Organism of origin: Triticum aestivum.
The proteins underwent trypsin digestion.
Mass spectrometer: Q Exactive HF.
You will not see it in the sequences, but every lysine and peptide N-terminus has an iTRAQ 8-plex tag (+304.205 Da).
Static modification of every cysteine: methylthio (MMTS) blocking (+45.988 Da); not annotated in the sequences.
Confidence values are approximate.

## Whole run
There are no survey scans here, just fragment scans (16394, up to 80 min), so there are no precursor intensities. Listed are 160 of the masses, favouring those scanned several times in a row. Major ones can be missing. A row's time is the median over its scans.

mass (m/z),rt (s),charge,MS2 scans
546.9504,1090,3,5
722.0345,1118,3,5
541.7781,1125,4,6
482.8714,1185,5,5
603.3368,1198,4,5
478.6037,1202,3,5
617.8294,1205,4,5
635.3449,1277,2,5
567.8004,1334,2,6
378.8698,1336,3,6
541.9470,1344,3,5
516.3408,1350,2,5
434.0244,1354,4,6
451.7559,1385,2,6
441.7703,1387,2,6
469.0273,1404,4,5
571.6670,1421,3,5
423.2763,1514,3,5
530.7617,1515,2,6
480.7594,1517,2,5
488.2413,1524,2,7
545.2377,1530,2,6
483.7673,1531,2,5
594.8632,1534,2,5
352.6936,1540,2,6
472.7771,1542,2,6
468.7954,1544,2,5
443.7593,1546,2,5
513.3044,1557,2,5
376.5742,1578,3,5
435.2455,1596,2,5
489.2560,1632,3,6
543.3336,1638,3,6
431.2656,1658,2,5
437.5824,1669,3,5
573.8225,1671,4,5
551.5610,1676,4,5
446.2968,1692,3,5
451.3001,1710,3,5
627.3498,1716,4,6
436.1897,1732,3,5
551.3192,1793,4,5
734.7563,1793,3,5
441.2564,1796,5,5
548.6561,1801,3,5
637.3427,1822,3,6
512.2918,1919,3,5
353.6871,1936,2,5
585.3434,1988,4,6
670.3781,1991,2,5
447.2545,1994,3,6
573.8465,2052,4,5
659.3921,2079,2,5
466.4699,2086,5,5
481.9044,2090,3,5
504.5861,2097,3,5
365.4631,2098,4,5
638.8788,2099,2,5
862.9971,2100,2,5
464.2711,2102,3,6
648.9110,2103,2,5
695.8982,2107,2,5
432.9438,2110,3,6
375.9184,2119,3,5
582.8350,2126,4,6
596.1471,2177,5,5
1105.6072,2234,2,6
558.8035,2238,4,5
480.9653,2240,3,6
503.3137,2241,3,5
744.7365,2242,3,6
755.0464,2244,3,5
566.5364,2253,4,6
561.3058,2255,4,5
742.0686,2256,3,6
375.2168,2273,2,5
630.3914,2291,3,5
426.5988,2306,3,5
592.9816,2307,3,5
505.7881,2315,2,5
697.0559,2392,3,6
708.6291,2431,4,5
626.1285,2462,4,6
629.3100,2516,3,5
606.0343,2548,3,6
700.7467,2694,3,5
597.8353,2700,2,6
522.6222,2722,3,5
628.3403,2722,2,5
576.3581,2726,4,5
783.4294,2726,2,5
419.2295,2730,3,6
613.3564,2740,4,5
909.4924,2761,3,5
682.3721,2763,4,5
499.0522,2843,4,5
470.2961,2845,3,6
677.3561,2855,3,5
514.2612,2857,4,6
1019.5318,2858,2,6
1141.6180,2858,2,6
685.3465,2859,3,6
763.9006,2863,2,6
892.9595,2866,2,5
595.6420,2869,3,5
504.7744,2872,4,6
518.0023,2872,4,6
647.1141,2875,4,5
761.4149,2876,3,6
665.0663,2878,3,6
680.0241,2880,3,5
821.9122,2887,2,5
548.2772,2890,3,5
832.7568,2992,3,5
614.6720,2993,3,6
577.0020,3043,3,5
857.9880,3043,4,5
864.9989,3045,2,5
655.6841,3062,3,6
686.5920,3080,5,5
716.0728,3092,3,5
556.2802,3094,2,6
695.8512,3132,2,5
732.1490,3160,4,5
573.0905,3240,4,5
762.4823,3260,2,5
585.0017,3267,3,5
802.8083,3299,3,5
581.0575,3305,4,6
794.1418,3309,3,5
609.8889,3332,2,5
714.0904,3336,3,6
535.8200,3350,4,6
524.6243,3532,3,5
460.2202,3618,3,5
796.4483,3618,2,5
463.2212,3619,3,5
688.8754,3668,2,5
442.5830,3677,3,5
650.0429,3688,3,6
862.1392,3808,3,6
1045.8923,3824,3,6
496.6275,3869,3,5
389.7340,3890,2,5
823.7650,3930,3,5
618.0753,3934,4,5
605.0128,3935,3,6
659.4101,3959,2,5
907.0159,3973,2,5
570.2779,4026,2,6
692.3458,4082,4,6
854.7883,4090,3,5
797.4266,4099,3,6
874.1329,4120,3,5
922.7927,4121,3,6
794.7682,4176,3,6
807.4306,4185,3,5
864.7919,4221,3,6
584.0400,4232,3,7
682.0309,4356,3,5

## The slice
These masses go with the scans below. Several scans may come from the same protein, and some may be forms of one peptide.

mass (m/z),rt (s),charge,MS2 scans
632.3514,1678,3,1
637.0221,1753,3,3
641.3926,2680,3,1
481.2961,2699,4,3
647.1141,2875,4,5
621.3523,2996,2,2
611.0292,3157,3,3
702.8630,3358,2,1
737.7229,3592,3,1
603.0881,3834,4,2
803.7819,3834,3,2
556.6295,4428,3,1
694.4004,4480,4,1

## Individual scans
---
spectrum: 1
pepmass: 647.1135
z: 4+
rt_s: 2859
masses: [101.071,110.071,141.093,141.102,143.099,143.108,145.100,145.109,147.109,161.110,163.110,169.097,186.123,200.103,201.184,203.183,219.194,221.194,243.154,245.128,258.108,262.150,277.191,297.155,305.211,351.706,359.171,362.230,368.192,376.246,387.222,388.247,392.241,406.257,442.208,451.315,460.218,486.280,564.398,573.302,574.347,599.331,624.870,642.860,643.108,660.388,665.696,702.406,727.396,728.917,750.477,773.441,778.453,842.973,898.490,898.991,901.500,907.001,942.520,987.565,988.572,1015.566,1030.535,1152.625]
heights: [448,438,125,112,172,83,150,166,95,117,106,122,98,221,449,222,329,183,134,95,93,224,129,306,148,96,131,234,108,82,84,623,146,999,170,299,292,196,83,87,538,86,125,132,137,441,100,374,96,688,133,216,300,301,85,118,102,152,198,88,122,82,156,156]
Assigned peaks: b1 406.257; y9++ 728.917; b3 574.347; immonium Q 101.071; y8++ 660.388; immonium H 110.071; b4 702.406; internal PAQ 297.155; y11++ 842.973; y10++ 778.453; y1 451.315; internal AQ 200.103; b5 773.441; y13++ 942.520; y9+++ 486.280; b7 1030.535; y12++ 907.001; intact tag 305.211; precursor-NH3++++ isotope 643.108; y3 750.477; precursor-NH3++++ 642.860; y7++ 624.870; internal PA 169.097; y12-NH3++ isotope 898.991; internal PA-CO 141.102; internal PAQA 368.192; b6 901.500; y16+++ 727.396; internal QE 258.108; y12-NH3++ 898.490; y2 564.398
Proposed peptide: TPAQAQEVHANLRDWLK 99%

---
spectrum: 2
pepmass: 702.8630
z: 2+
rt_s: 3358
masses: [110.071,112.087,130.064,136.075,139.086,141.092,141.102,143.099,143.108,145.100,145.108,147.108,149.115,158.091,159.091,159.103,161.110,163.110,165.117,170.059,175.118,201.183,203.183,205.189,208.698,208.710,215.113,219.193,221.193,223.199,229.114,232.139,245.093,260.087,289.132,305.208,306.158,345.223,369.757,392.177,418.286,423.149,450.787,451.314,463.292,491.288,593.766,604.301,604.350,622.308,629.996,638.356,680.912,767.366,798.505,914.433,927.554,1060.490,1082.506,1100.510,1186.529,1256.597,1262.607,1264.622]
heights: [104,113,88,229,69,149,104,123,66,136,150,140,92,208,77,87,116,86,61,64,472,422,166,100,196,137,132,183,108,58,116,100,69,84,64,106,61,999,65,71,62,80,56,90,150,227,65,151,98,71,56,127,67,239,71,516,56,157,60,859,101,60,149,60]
Assigned peaks: y3 345.223; y8 914.433; y1 175.118; y7 767.366; immonium Y 136.075; b1 491.288; y1-NH3 158.091; b6 1060.490; y6 604.301; a1 463.292; y2-NH3 215.113; b2 638.356; immonium R-NH3 112.087; y2 232.139; internal SGD 260.087; internal YSGD 423.149; immonium W 159.091
Proposed peptide: WFYSGDIGR 99%

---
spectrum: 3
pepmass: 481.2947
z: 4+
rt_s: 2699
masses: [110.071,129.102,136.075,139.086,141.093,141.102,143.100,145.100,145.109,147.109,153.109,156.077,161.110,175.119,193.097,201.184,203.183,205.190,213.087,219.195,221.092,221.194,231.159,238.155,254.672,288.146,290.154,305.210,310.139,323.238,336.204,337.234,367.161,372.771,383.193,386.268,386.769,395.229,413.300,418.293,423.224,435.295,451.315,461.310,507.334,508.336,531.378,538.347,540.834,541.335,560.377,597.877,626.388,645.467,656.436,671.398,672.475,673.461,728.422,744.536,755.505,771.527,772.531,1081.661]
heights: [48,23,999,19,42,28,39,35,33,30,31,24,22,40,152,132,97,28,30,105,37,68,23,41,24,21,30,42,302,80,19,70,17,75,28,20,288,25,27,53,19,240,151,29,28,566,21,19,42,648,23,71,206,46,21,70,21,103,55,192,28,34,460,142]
Assigned peaks: immonium Y 136.075; b7++ 541.335; y2 508.336; b4 772.531; internal PPD 310.139; b4++ 386.769; b5++ 435.295; b9++ 626.388; a4 744.536; internal GY-CO 193.097; y1 451.315; b7 1081.661; b3 673.461; b8++ 597.877; y3 671.398; b3++ 337.234; y4 728.422; a3 645.467; intact tag 305.210; internal GY 221.092; internal PD 213.087; b1 461.310; internal PDLG 383.193; b4-NH3 755.505; y2++ 254.672; b1++ 231.159; b2 560.377; b3-NH3 656.436; internal PPDL 423.224; y3++ 336.204
Proposed peptide: RVIVPPDLGYGK 99%

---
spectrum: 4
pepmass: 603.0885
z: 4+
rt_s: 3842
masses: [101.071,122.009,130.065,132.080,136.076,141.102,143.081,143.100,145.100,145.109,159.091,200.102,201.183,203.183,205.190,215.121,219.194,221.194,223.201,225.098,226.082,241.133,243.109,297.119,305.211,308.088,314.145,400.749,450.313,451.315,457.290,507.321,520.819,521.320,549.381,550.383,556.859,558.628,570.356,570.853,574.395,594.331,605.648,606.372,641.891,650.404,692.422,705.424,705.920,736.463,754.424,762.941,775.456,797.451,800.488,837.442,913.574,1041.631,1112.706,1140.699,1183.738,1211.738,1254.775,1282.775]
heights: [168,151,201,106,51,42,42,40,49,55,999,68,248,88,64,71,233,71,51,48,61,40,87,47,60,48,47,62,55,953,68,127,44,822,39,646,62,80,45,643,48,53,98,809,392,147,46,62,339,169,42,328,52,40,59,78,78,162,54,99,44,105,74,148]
Assigned peaks: immonium W 159.091; y1 451.315; b6++ 521.320; b8++ 606.372; y2 550.383; b7++ 570.853; b9++ 641.891; b10++ 705.920; b11++ 762.941; y3 736.463; immonium Q 101.071; b6 1041.631; b9 1282.775; b8 1211.738; b7 1140.699; internal QN 243.109; b12++ 837.442; b5 913.574; a9 1254.775; b5++ 457.290; internal AQ 200.102; b4++ 400.749; intact tag 305.211; b4 800.488; a7 1112.706; b2 574.395; internal AQN 314.145; a8 1183.738; internal AA 143.081; b11-NH3++ 754.424
Proposed peptide: LRPEIQVAAQNCWVK 99%

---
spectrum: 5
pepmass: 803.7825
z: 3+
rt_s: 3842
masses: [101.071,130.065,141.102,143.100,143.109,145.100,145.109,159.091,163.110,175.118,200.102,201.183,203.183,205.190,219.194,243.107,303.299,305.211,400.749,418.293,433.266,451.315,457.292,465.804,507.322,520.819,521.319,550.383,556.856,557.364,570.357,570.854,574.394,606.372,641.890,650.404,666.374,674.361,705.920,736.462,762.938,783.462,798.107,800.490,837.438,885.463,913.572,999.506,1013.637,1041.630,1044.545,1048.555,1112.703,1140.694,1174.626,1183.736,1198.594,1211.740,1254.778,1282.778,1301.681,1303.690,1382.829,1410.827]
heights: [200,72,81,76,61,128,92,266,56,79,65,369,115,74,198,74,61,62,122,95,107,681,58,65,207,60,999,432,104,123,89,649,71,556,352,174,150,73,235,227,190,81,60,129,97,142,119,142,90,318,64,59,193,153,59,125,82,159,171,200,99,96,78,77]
Same neutral mass as scan 4, at another charge and at about the same time. The peaks in common include that scan's b9, b9++, b10++, b11++, b12++, y1, y2 and y3.
Assigned peaks: b6++ 521.319; y1 451.315; b7++ 570.854; b8++ 606.372; y2 550.383; b9++ 641.890; b6 1041.630; immonium W 159.091; b10++ 705.920; y3 736.462; b9 1282.778; immonium Q 101.071; a7 1112.703; b11++ 762.938; a9 1254.778; b8 1211.740; b7 1140.694; y5 999.506; y4 885.463; b4 800.490; a8 1183.736; b2-NH3 557.364; b4++ 400.749; b5 913.572; b12++ 837.438; b1 418.293; a6 1013.637; y7 1198.594; b4-NH3 783.462; a10 1382.829; b10 1410.827; internal QN 243.107; b2 574.394; internal AQ 200.102; intact tag 305.211; precursor-NH3+++ 798.107; b5++ 457.292
Proposed peptide: LRPEIQVAAQNCWVK 99%

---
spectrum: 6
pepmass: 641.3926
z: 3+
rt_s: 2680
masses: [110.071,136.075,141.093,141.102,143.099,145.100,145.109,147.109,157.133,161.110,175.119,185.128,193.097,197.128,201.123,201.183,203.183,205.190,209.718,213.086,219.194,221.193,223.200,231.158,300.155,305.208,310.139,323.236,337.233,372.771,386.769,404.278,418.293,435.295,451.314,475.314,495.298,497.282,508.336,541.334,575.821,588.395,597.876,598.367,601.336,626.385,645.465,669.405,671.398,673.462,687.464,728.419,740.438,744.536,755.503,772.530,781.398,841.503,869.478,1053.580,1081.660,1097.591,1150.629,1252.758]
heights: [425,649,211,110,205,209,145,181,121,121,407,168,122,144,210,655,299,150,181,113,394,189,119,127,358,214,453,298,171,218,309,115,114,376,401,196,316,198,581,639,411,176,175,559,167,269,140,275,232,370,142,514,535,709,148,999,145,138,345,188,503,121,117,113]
The same neutral mass as scan 3, in a different charge state and at about the same time. The peaks in common include that scan's b7, b7++, b8++, b9++, y1, y2, y3 and y4.
Assigned peaks: b4 772.530; a4 744.536; immonium Y 136.075; b7++ 541.334; y2 508.336; y4 728.419; b7 1081.660; internal PPD 310.139; y8++ 575.821; y1 451.314; b5++ 435.295; b3 673.462; b4++ 386.769; b9++ 626.385; y3 671.398; intact tag 305.208; y7 1053.580; b8++ 597.876; b3++ 337.233; b4-NH3 755.503; internal VP 197.128; a3 645.465; y5 841.503; b1++ 231.158; y8 1150.629; internal PD 213.086
Proposed peptide: RVIVPPDLGYGK 99%

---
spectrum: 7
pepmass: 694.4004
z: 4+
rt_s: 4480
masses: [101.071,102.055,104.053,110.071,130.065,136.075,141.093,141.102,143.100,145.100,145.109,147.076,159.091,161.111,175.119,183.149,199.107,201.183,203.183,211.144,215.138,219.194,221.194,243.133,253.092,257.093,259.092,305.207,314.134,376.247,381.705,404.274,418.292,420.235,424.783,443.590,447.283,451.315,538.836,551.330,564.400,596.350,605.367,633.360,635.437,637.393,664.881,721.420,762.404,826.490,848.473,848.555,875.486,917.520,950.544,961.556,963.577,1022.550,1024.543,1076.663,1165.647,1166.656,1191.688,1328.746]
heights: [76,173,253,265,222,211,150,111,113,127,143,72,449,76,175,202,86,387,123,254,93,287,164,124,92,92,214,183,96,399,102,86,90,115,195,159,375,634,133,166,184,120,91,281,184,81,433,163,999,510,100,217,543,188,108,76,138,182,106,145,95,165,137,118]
Assigned peaks: b4 762.404; y1 451.315; b5 875.486; y12++ 826.490; immonium W 159.091; y9++ 664.881; b1 376.247; b2 447.283; b3 633.360; immonium H 110.071; internal PL 211.144; y5 848.555; internal PL-CO 183.149; y5++ 424.783; y2 564.400; b6 1022.550; immonium E 102.055; y12+++ 551.330; y10++ 721.420; y9+++ 443.590; y7 1076.663; y6 963.577; y8 1191.688; y7++ 538.836; internal EI 243.133; y8++ 596.350; y9 1328.746; y14++ 950.544; internal EI-CO 215.138; internal HD 253.092; a3 605.367; internal TP 199.107
Proposed peptide: AAWEIFTPLLHDIDAGRLK 99%

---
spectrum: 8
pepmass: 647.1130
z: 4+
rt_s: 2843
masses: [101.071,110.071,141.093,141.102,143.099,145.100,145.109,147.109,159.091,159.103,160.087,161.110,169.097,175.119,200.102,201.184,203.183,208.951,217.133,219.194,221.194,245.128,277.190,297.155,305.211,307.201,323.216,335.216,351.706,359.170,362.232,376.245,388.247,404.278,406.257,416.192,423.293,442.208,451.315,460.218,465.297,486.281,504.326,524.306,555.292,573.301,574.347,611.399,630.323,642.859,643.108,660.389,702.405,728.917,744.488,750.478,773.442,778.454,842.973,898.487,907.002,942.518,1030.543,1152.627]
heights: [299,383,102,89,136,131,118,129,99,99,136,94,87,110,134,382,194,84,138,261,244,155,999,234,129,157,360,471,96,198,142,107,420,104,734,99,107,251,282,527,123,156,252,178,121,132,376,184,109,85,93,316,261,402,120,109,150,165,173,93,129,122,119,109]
Same precursor as scan 1 and at about the same time. Shared peaks include scan 1's y3, y8++, y9++, y9+++, y10++, y11++, y12++ and y13++.
Assigned peaks: b1 406.257; y9++ 728.917; immonium H 110.071; b3 574.347; y8++ 660.389; immonium Q 101.071; y1 451.315; b4 702.405; internal PAQ 297.155; y11++ 842.973; y10++ 778.454; y9+++ 486.281; b5 773.442; intact tag 305.211; y12++ 907.002; y13++ 942.518; b7 1030.543; y3 750.478; immonium W 159.091; y12-NH3++ 898.487; precursor-NH3++++ isotope 643.108; precursor-NH3++++ 642.859
Proposed peptide: TPAQAQEVHANLRDWLK 99%

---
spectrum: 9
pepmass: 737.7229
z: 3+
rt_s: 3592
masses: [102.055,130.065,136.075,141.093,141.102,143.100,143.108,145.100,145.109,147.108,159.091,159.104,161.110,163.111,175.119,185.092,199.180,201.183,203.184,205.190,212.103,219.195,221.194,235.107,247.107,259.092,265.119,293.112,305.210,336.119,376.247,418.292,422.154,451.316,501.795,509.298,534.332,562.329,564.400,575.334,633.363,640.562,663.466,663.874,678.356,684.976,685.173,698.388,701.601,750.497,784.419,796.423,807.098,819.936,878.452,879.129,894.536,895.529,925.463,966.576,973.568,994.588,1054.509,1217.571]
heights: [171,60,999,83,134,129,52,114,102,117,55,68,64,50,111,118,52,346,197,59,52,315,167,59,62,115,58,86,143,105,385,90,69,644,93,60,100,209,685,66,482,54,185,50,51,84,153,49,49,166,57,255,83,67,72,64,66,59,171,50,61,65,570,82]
Assigned peaks: immonium Y 136.075; y2 564.400; y1 451.316; b6 1054.509; b3 633.363; b1 376.247; b4 796.423; b2 562.329; y3 663.466; immonium E 102.055; b5 925.463; y4 750.497; intact tag 305.210; internal EE 259.092; internal YGD 336.119; a2 534.332; internal YE 293.112; b7 1217.571; internal YEE 422.154; internal AY 235.107; internal YE-CO 265.119; immonium W 159.091
Proposed peptide: AWAYEEYGDASVLK as its M+1 isotope 99%

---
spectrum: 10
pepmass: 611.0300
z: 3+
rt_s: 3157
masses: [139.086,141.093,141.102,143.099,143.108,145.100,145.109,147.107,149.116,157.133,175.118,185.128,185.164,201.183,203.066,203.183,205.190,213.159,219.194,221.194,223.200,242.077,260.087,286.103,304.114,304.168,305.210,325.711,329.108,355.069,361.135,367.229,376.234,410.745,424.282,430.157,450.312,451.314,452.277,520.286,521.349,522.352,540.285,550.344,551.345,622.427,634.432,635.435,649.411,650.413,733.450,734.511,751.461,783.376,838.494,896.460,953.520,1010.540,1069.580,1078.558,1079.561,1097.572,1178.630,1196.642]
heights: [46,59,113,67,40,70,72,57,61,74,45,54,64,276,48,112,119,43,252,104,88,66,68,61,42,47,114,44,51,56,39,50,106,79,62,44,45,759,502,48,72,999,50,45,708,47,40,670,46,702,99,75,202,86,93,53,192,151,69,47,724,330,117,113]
Assigned peaks: y2 522.352; y1 451.314; b8-H2O 1079.561; b2 551.345; b3 650.413; y3 635.435; b1 452.277; b8 1097.572; b4 751.461; b6 953.520; b7 1010.540; b9-H2O 1178.630; intact tag 305.210; b9 1196.642; b4-H2O 733.450; b5 838.494; internal LA-CO 157.133; a8 1069.580; internal SDG 260.087; internal SDG-H2O 242.077; internal VL-CO 185.164; a1 424.282; internal TSD-H2O 286.103; internal LA 185.128; internal SD 203.066; internal VL 213.159; internal TSD 304.114; internal TSDG 361.135
Proposed peptide: FVVTSDGSVLAK 99%

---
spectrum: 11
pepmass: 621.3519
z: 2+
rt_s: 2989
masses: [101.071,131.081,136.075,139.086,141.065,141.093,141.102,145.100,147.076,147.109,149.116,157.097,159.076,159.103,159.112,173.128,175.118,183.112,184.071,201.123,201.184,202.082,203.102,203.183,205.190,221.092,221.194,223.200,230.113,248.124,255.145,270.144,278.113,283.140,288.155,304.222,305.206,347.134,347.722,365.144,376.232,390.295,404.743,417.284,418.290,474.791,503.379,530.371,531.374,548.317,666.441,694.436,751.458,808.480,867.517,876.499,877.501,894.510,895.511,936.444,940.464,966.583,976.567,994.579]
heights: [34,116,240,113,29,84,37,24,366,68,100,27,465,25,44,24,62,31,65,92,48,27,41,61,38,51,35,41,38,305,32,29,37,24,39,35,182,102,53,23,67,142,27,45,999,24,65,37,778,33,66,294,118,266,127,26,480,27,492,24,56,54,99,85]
Assigned peaks: b1 418.290; b2 531.374; b6 895.511; b6-H2O 877.501; internal TG 159.076; y2 147.076; y3 248.124; b3 694.436; b5 808.480; immonium Y 136.075; a1 390.295; a6 867.517; b4 751.458; internal TG-CO 131.081; b7-H2O 976.567; internal VT 201.123; b7 994.579; a3 666.441; a2 503.379; internal GGS-H2O 184.071; a7 966.583; internal YG 221.092; internal SVT 288.155; y3-H2O 230.113; internal YGG 278.113; internal VT-H2O 183.112; internal SVT-H2O 270.144; internal TG-H2O 141.065; internal GGS 202.082; internal VT-CO 173.128; internal YGGS 365.144
Proposed peptide: IIYGGSVTGA 99%

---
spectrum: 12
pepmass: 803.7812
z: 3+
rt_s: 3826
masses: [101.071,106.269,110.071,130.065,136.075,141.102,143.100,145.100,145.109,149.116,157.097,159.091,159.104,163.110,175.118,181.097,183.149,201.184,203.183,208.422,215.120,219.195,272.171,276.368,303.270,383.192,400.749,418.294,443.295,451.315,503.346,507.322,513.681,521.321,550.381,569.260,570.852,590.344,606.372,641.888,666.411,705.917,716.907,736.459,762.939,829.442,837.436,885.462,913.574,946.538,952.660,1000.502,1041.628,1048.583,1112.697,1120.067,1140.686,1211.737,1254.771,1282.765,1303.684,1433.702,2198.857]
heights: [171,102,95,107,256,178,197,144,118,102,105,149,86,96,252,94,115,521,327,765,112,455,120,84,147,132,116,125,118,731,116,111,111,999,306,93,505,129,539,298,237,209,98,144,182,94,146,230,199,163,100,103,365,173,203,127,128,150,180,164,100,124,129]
The same neutral mass as scan 4, at another charge and at about the same time. Shared peaks include that scan's b9, b9++, b10++, b11++, b12++, y1, y2 and y3.
Assigned peaks: b6++ 521.321; y1 451.315; b8++ 606.372; b7++ 570.852; b6 1041.628; y2 550.381; b9++ 641.888; y4 885.462; b10++ 705.917; a7 1112.697; b5 913.574; b11++ 762.939; a9 1254.771; immonium Q 101.071; b9 1282.765; b8 1211.737; immonium W 159.091; b12++ 837.436; y3 736.459; b7 1140.686; b1 418.294; b4++ 400.749
Proposed peptide: LRPEIQVAAQNCWVK 99%

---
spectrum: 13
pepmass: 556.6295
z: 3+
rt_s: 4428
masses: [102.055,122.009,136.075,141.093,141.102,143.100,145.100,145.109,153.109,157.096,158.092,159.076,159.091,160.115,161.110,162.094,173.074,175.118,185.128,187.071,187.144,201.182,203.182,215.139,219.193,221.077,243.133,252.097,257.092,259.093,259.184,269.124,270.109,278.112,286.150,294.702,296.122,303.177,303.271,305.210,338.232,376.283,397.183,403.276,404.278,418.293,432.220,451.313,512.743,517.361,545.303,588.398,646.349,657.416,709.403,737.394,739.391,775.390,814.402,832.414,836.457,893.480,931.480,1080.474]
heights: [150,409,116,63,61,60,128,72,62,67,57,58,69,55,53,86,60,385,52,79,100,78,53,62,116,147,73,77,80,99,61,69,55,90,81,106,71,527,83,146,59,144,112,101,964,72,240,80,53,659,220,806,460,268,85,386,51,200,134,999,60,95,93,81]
Assigned peaks: y7 832.414; b1 404.278; b3 588.398; b2 517.361; y2 303.177; y5 646.349; b4 737.394; y1 175.118; y3 432.220; y4 545.303; y6 775.390; immonium E 102.055; intact tag 305.210; a1 376.283; y7-H2O 814.402; internal TL-CO 187.144; b6 893.480; y8 931.480; a4 709.403; y2-NH3 286.150; y9 1080.474; internal GE 187.071; internal LE 243.133; internal VG 157.096; internal TL 215.139; b5 836.457; internal GE-CO 159.076; y1-NH3 158.092; internal IA 185.128
Proposed peptide: VIACVGETLEQR 99%

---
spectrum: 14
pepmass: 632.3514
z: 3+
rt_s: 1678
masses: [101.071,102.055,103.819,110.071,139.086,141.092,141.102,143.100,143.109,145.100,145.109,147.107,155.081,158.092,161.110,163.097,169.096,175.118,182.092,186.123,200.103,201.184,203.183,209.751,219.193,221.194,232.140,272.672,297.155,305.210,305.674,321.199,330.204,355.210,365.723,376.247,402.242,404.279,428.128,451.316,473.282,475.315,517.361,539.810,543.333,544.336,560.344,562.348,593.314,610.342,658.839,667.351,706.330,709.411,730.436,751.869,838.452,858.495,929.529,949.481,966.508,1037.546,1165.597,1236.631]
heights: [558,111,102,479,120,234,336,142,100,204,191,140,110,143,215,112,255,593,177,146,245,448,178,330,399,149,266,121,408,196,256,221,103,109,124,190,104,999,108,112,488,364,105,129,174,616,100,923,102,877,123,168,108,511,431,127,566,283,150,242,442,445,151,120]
Assigned peaks: b1 404.279; b3 562.348; y5 610.342; b3-H2O 544.336; y1 175.118; y7 838.452; immonium Q 101.071; y6 709.411; y4 473.282; immonium H 110.071; y9 1037.546; y8 966.508; b5 730.436; internal PAQ 297.155; b2 475.315; internal PA-CO 141.102; b6 858.495; y5++ 305.674; internal PA 169.096; internal AQ 200.103; y8-NH3 949.481; intact tag 305.210; y12++ 667.351; y10 1165.597; b7 929.529; y1-NH3 158.092; y12-NH3++ 658.839; y11 1236.631; immonium E 102.055; y6++ 355.210; y3 402.242; y5-NH3 593.314
Proposed peptide: VASPAQAQEVHANLR 99%

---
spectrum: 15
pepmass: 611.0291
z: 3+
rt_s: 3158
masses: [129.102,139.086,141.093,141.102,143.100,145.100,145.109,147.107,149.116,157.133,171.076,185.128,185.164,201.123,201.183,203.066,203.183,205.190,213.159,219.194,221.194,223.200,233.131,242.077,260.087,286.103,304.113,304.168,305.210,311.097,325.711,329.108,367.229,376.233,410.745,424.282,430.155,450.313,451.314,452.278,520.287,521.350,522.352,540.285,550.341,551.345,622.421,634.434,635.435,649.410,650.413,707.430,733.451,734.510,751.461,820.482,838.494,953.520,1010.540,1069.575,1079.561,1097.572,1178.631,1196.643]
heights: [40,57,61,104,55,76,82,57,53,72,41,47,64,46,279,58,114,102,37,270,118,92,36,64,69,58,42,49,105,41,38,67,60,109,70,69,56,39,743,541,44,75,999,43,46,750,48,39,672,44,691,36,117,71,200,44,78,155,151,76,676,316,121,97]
Same precursor as scan 10 and at about the same time. Recurring here: scan 10's b5, b6, b7, b8, b9, y1, y2 and y3.
Assigned peaks: y2 522.352; b2 551.345; y1 451.314; b3 650.413; b8-H2O 1079.561; y3 635.435; b1 452.278; b8 1097.572; b4 751.461; b6 953.520; b7 1010.540; b9-H2O 1178.631; b4-H2O 733.451; intact tag 305.210; b9 1196.643; b5 838.494; a8 1069.575; internal LA-CO 157.133; y4 734.510; internal SDG 260.087; a1 424.282; internal VL-CO 185.164; internal SDG-H2O 242.077; internal SD 203.066; internal TSD-H2O 286.103; a3 622.421; internal LA 185.128; internal VT 201.123; b5-H2O 820.482; internal TSD 304.113; internal VL 213.159
Proposed peptide: FVVTSDGSVLAK 99%

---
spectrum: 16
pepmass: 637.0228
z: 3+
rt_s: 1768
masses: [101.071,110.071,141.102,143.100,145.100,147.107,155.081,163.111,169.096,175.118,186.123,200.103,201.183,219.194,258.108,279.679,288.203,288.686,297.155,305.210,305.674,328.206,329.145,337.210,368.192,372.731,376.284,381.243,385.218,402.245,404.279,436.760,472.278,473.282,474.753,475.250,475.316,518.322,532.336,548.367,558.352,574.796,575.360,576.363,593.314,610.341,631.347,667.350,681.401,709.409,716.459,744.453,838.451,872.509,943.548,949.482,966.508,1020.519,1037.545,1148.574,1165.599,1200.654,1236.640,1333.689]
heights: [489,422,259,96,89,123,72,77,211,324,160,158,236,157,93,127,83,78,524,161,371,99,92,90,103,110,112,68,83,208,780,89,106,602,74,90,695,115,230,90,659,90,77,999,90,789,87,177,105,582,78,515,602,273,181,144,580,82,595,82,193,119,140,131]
Assigned peaks: b3 576.363; y5 610.341; b1 404.279; b2 475.316; b3-H2O 558.352; y4 473.282; y7 838.451; y9 1037.545; y6 709.409; y8 966.508; internal PAQ 297.155; b5 744.453; immonium Q 101.071; immonium H 110.071; y5++ 305.674; y1 175.118; b6 872.509; internal PA-CO 141.102; internal PA 169.096; y3 402.245; y10 1165.599; b7 943.548; y12++ 667.350; intact tag 305.210; internal AQ 200.103; y8-NH3 949.482; y11 1236.640; y12 1333.689; b9 1200.654; a1 376.284; internal PAQA 368.192; internal QE 258.108; internal AQE 329.145; y5-NH3 593.314; y10-NH3++ 574.796; y8-NH3++ 475.250; a3 548.367; precursor-NH3+++ 631.347; y3-NH3 385.218; y2 288.203; y9-NH3 1020.519; y10-NH3 1148.574; a5 716.459; y8-H2O++ 474.753
Proposed peptide: VATPAQAQEVHANLR 99%

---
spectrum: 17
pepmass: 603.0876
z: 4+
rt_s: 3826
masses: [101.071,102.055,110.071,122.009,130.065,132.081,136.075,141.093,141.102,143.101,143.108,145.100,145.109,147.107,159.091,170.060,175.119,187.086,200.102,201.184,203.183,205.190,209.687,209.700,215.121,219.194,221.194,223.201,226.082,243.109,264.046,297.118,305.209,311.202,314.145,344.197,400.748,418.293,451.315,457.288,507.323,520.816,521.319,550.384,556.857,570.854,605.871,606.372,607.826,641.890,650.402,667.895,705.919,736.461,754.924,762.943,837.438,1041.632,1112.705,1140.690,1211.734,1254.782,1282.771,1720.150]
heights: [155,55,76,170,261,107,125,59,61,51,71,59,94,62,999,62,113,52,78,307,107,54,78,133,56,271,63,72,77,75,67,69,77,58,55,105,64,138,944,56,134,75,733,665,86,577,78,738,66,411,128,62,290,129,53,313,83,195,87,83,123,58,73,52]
The same neutral mass as scan 12, in a different charge state and at about the same time. Shared peaks include that scan's b9, b9++, b10++, b11++, b12++, y1, y2 and y3.
Assigned peaks: immonium W 159.091; y1 451.315; b8++ 606.372; b6++ 521.319; y2 550.384; b7++ 570.854; b9++ 641.890; b11++ 762.943; b10++ 705.919; b6 1041.632; immonium Q 101.071; b1 418.293; y3 736.461; b8 1211.734; a7 1112.705; b12++ 837.438; b7 1140.690; internal AQ 200.102; intact tag 305.209; internal QN 243.109; b9 1282.771; internal NC 264.046; b4++ 400.748; a9 1254.782; b5++ 457.288; internal AQN 314.145; immonium E 102.055
Proposed peptide: LRPEIQVAAQNCWVK 99%

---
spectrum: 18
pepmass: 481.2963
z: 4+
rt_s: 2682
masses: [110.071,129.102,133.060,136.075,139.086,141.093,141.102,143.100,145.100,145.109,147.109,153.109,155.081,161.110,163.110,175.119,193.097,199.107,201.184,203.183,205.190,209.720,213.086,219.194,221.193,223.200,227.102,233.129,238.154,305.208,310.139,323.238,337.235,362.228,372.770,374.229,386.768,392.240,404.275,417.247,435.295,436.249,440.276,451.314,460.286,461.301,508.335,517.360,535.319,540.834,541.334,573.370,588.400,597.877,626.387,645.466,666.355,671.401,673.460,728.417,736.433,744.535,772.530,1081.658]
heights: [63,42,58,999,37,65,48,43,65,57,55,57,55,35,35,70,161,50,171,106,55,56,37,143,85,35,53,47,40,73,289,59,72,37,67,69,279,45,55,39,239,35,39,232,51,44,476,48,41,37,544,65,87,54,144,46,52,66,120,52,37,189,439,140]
Same neutral mass as scan 6, at another charge and at about the same time. Recurring here: that scan's b7, b7++, b8++, b9++, y1, y2, y3 and y4.
Assigned peaks: immonium Y 136.075; b7++ 541.334; y2 508.335; b4 772.530; internal PPD 310.139; b4++ 386.768; b5++ 435.295; y1 451.314; a4 744.535; b9++ 626.387; b7 1081.658; b3 673.460; intact tag 305.208; b3++ 337.235; y3 671.401; b8++ 597.877; y4 728.417; a3 645.466; b11++ 736.433; internal PD 213.086
Proposed peptide: RVIVPPDLGYGK 99%

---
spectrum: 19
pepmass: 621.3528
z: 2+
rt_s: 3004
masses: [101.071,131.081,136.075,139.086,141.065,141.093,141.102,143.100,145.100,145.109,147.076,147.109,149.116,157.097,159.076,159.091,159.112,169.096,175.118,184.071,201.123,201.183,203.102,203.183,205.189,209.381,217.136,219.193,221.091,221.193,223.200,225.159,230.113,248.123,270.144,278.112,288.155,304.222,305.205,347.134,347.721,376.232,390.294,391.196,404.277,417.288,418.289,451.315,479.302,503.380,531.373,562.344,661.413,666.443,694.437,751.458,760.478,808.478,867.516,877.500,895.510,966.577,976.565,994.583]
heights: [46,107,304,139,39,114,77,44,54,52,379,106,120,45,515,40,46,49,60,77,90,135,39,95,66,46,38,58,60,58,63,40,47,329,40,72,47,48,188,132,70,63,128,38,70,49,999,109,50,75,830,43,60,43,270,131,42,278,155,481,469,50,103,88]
The same precursor as scan 11 and at about the same time. Recurring here: that scan's b2, b3, b4, b5, b6, b7, y2 and y3.
Assigned peaks: b1 418.289; b2 531.373; internal TG 159.076; b6-H2O 877.500; b6 895.510; y2 147.076; y3 248.123; immonium Y 136.075; b5 808.478; b3 694.437; a6 867.516; b4 751.458; a1 390.294; internal TG-CO 131.081; b7-H2O 976.565; internal VT 201.123; b7 994.583; a2 503.380; internal YGG 278.112; internal YG 221.091; a7 966.577; internal SVT 288.155; y3-H2O 230.113; a3 666.443; internal SVT-H2O 270.144; internal TG-H2O 141.065; internal IYGG 391.196
Proposed peptide: IIYGGSVTGA 99%

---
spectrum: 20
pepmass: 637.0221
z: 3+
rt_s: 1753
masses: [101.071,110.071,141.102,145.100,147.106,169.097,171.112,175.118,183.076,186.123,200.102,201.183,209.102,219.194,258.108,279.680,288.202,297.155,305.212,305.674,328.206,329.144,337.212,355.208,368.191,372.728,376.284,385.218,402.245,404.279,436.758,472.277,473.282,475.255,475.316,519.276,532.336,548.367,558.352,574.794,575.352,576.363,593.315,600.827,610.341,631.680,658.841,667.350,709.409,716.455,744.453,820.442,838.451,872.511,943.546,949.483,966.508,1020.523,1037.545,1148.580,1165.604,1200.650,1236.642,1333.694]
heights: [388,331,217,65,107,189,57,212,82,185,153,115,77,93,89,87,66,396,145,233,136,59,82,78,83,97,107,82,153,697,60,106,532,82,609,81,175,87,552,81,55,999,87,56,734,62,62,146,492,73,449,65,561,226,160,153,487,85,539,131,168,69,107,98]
Same precursor as scan 16 and at about the same time. The peaks in common include scan 16's y6, y7, y8, y9, y10, y11, y12 and y12++.
Assigned peaks: b3 576.363; y5 610.341; b1 404.279; b2 475.316; y7 838.451; b3-H2O 558.352; y9 1037.545; y4 473.282; y6 709.409; y8 966.508; b5 744.453; internal PAQ 297.155; immonium Q 101.071; immonium H 110.071; y5++ 305.674; b6 872.511; internal PA-CO 141.102; y1 175.118; internal PA 169.097; y10 1165.604; b7 943.546; y8-NH3 949.483; internal AQ 200.102; y3 402.245; y12++ 667.350; intact tag 305.212; y10-NH3 1148.580; a1 376.284; y11 1236.642; y12 1333.694; internal QE 258.108; y5-NH3 593.315; a3 548.367; y9-NH3 1020.523; internal PAQA 368.191; y3-NH3 385.218; y9++ 519.276; y10-NH3++ 574.794; y6++ 355.208; internal HA 209.102; a5 716.455; b9 1200.650; y2 288.202; y7-H2O 820.442; y12-NH3++ 658.841; internal AQE 329.144
Proposed peptide: VATPAQAQEVHANLR 99%

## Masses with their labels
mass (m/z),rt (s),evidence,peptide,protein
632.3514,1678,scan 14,VASPAQAQEVHANLR,"a variant or close relative of Triosephosphate isomerase, cytosolic (A0A9R1JS78)"
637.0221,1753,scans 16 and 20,VATPAQAQEVHANLR,"Triosephosphate isomerase, cytosolic (A0A9R1JS78)"
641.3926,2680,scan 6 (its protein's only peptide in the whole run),RVIVPPDLGYGK,peptidylprolyl isomerase (A0A9R1I5B6) (rests on one peptide)
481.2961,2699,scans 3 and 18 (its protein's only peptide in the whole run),RVIVPPDLGYGK,peptidylprolyl isomerase (A0A9R1I5B6) (rests on one peptide)
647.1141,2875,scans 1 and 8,TPAQAQEVHANLRDWLK,"Triosephosphate isomerase, cytosolic (A0A9R1JS78)"
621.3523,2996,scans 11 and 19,IIYGGSVTGA,"Triosephosphate isomerase, cytosolic (A0A9R1JS78)"
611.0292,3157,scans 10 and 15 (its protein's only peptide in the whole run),FVVTSDGSVLAK,Enoyl reductase (ER) domain-containing protein (A0A9R1I750) (rests on one peptide)
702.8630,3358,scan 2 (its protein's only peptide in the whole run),WFYSGDIGR,4-coumarate--CoA ligase (A0A3B6HU38) (rests on one peptide)
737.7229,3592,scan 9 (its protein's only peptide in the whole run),AWAYEEYGDASVLK as its M+1 isotope,Enoyl reductase (ER) domain-containing protein (A0A9R1I750) (rests on one peptide)
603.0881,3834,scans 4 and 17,LRPEIQVAAQNCWVK,"Triosephosphate isomerase, cytosolic (A0A9R1JS78)"
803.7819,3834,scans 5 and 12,LRPEIQVAAQNCWVK,"Triosephosphate isomerase, cytosolic (A0A9R1JS78)"
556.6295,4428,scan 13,VIACVGETLEQR,"Triosephosphate isomerase, cytosolic (A0A9R1JS78)"
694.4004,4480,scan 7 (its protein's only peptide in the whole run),AAWEIFTPLLHDIDAGRLK,Glucose-6-phosphate 1-dehydrogenase (A0A9R1L6D6) (rests on one peptide)

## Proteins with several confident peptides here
- Scans 1, 4, 5, 8, 11, 12, 13, 14, 16, 17, 19 and 20: 6 peptides of Triosephosphate isomerase, cytosolic (CFC21_039774, A0A9R1JS78) or of its close relatives.
- Scans 9, 10 and 15: 2 peptides of Enoyl reductase (ER) domain-containing protein (CFC21_082723, A0A9R1I750). These scans cover residues 77-90 and 325-336 of its 383 residues.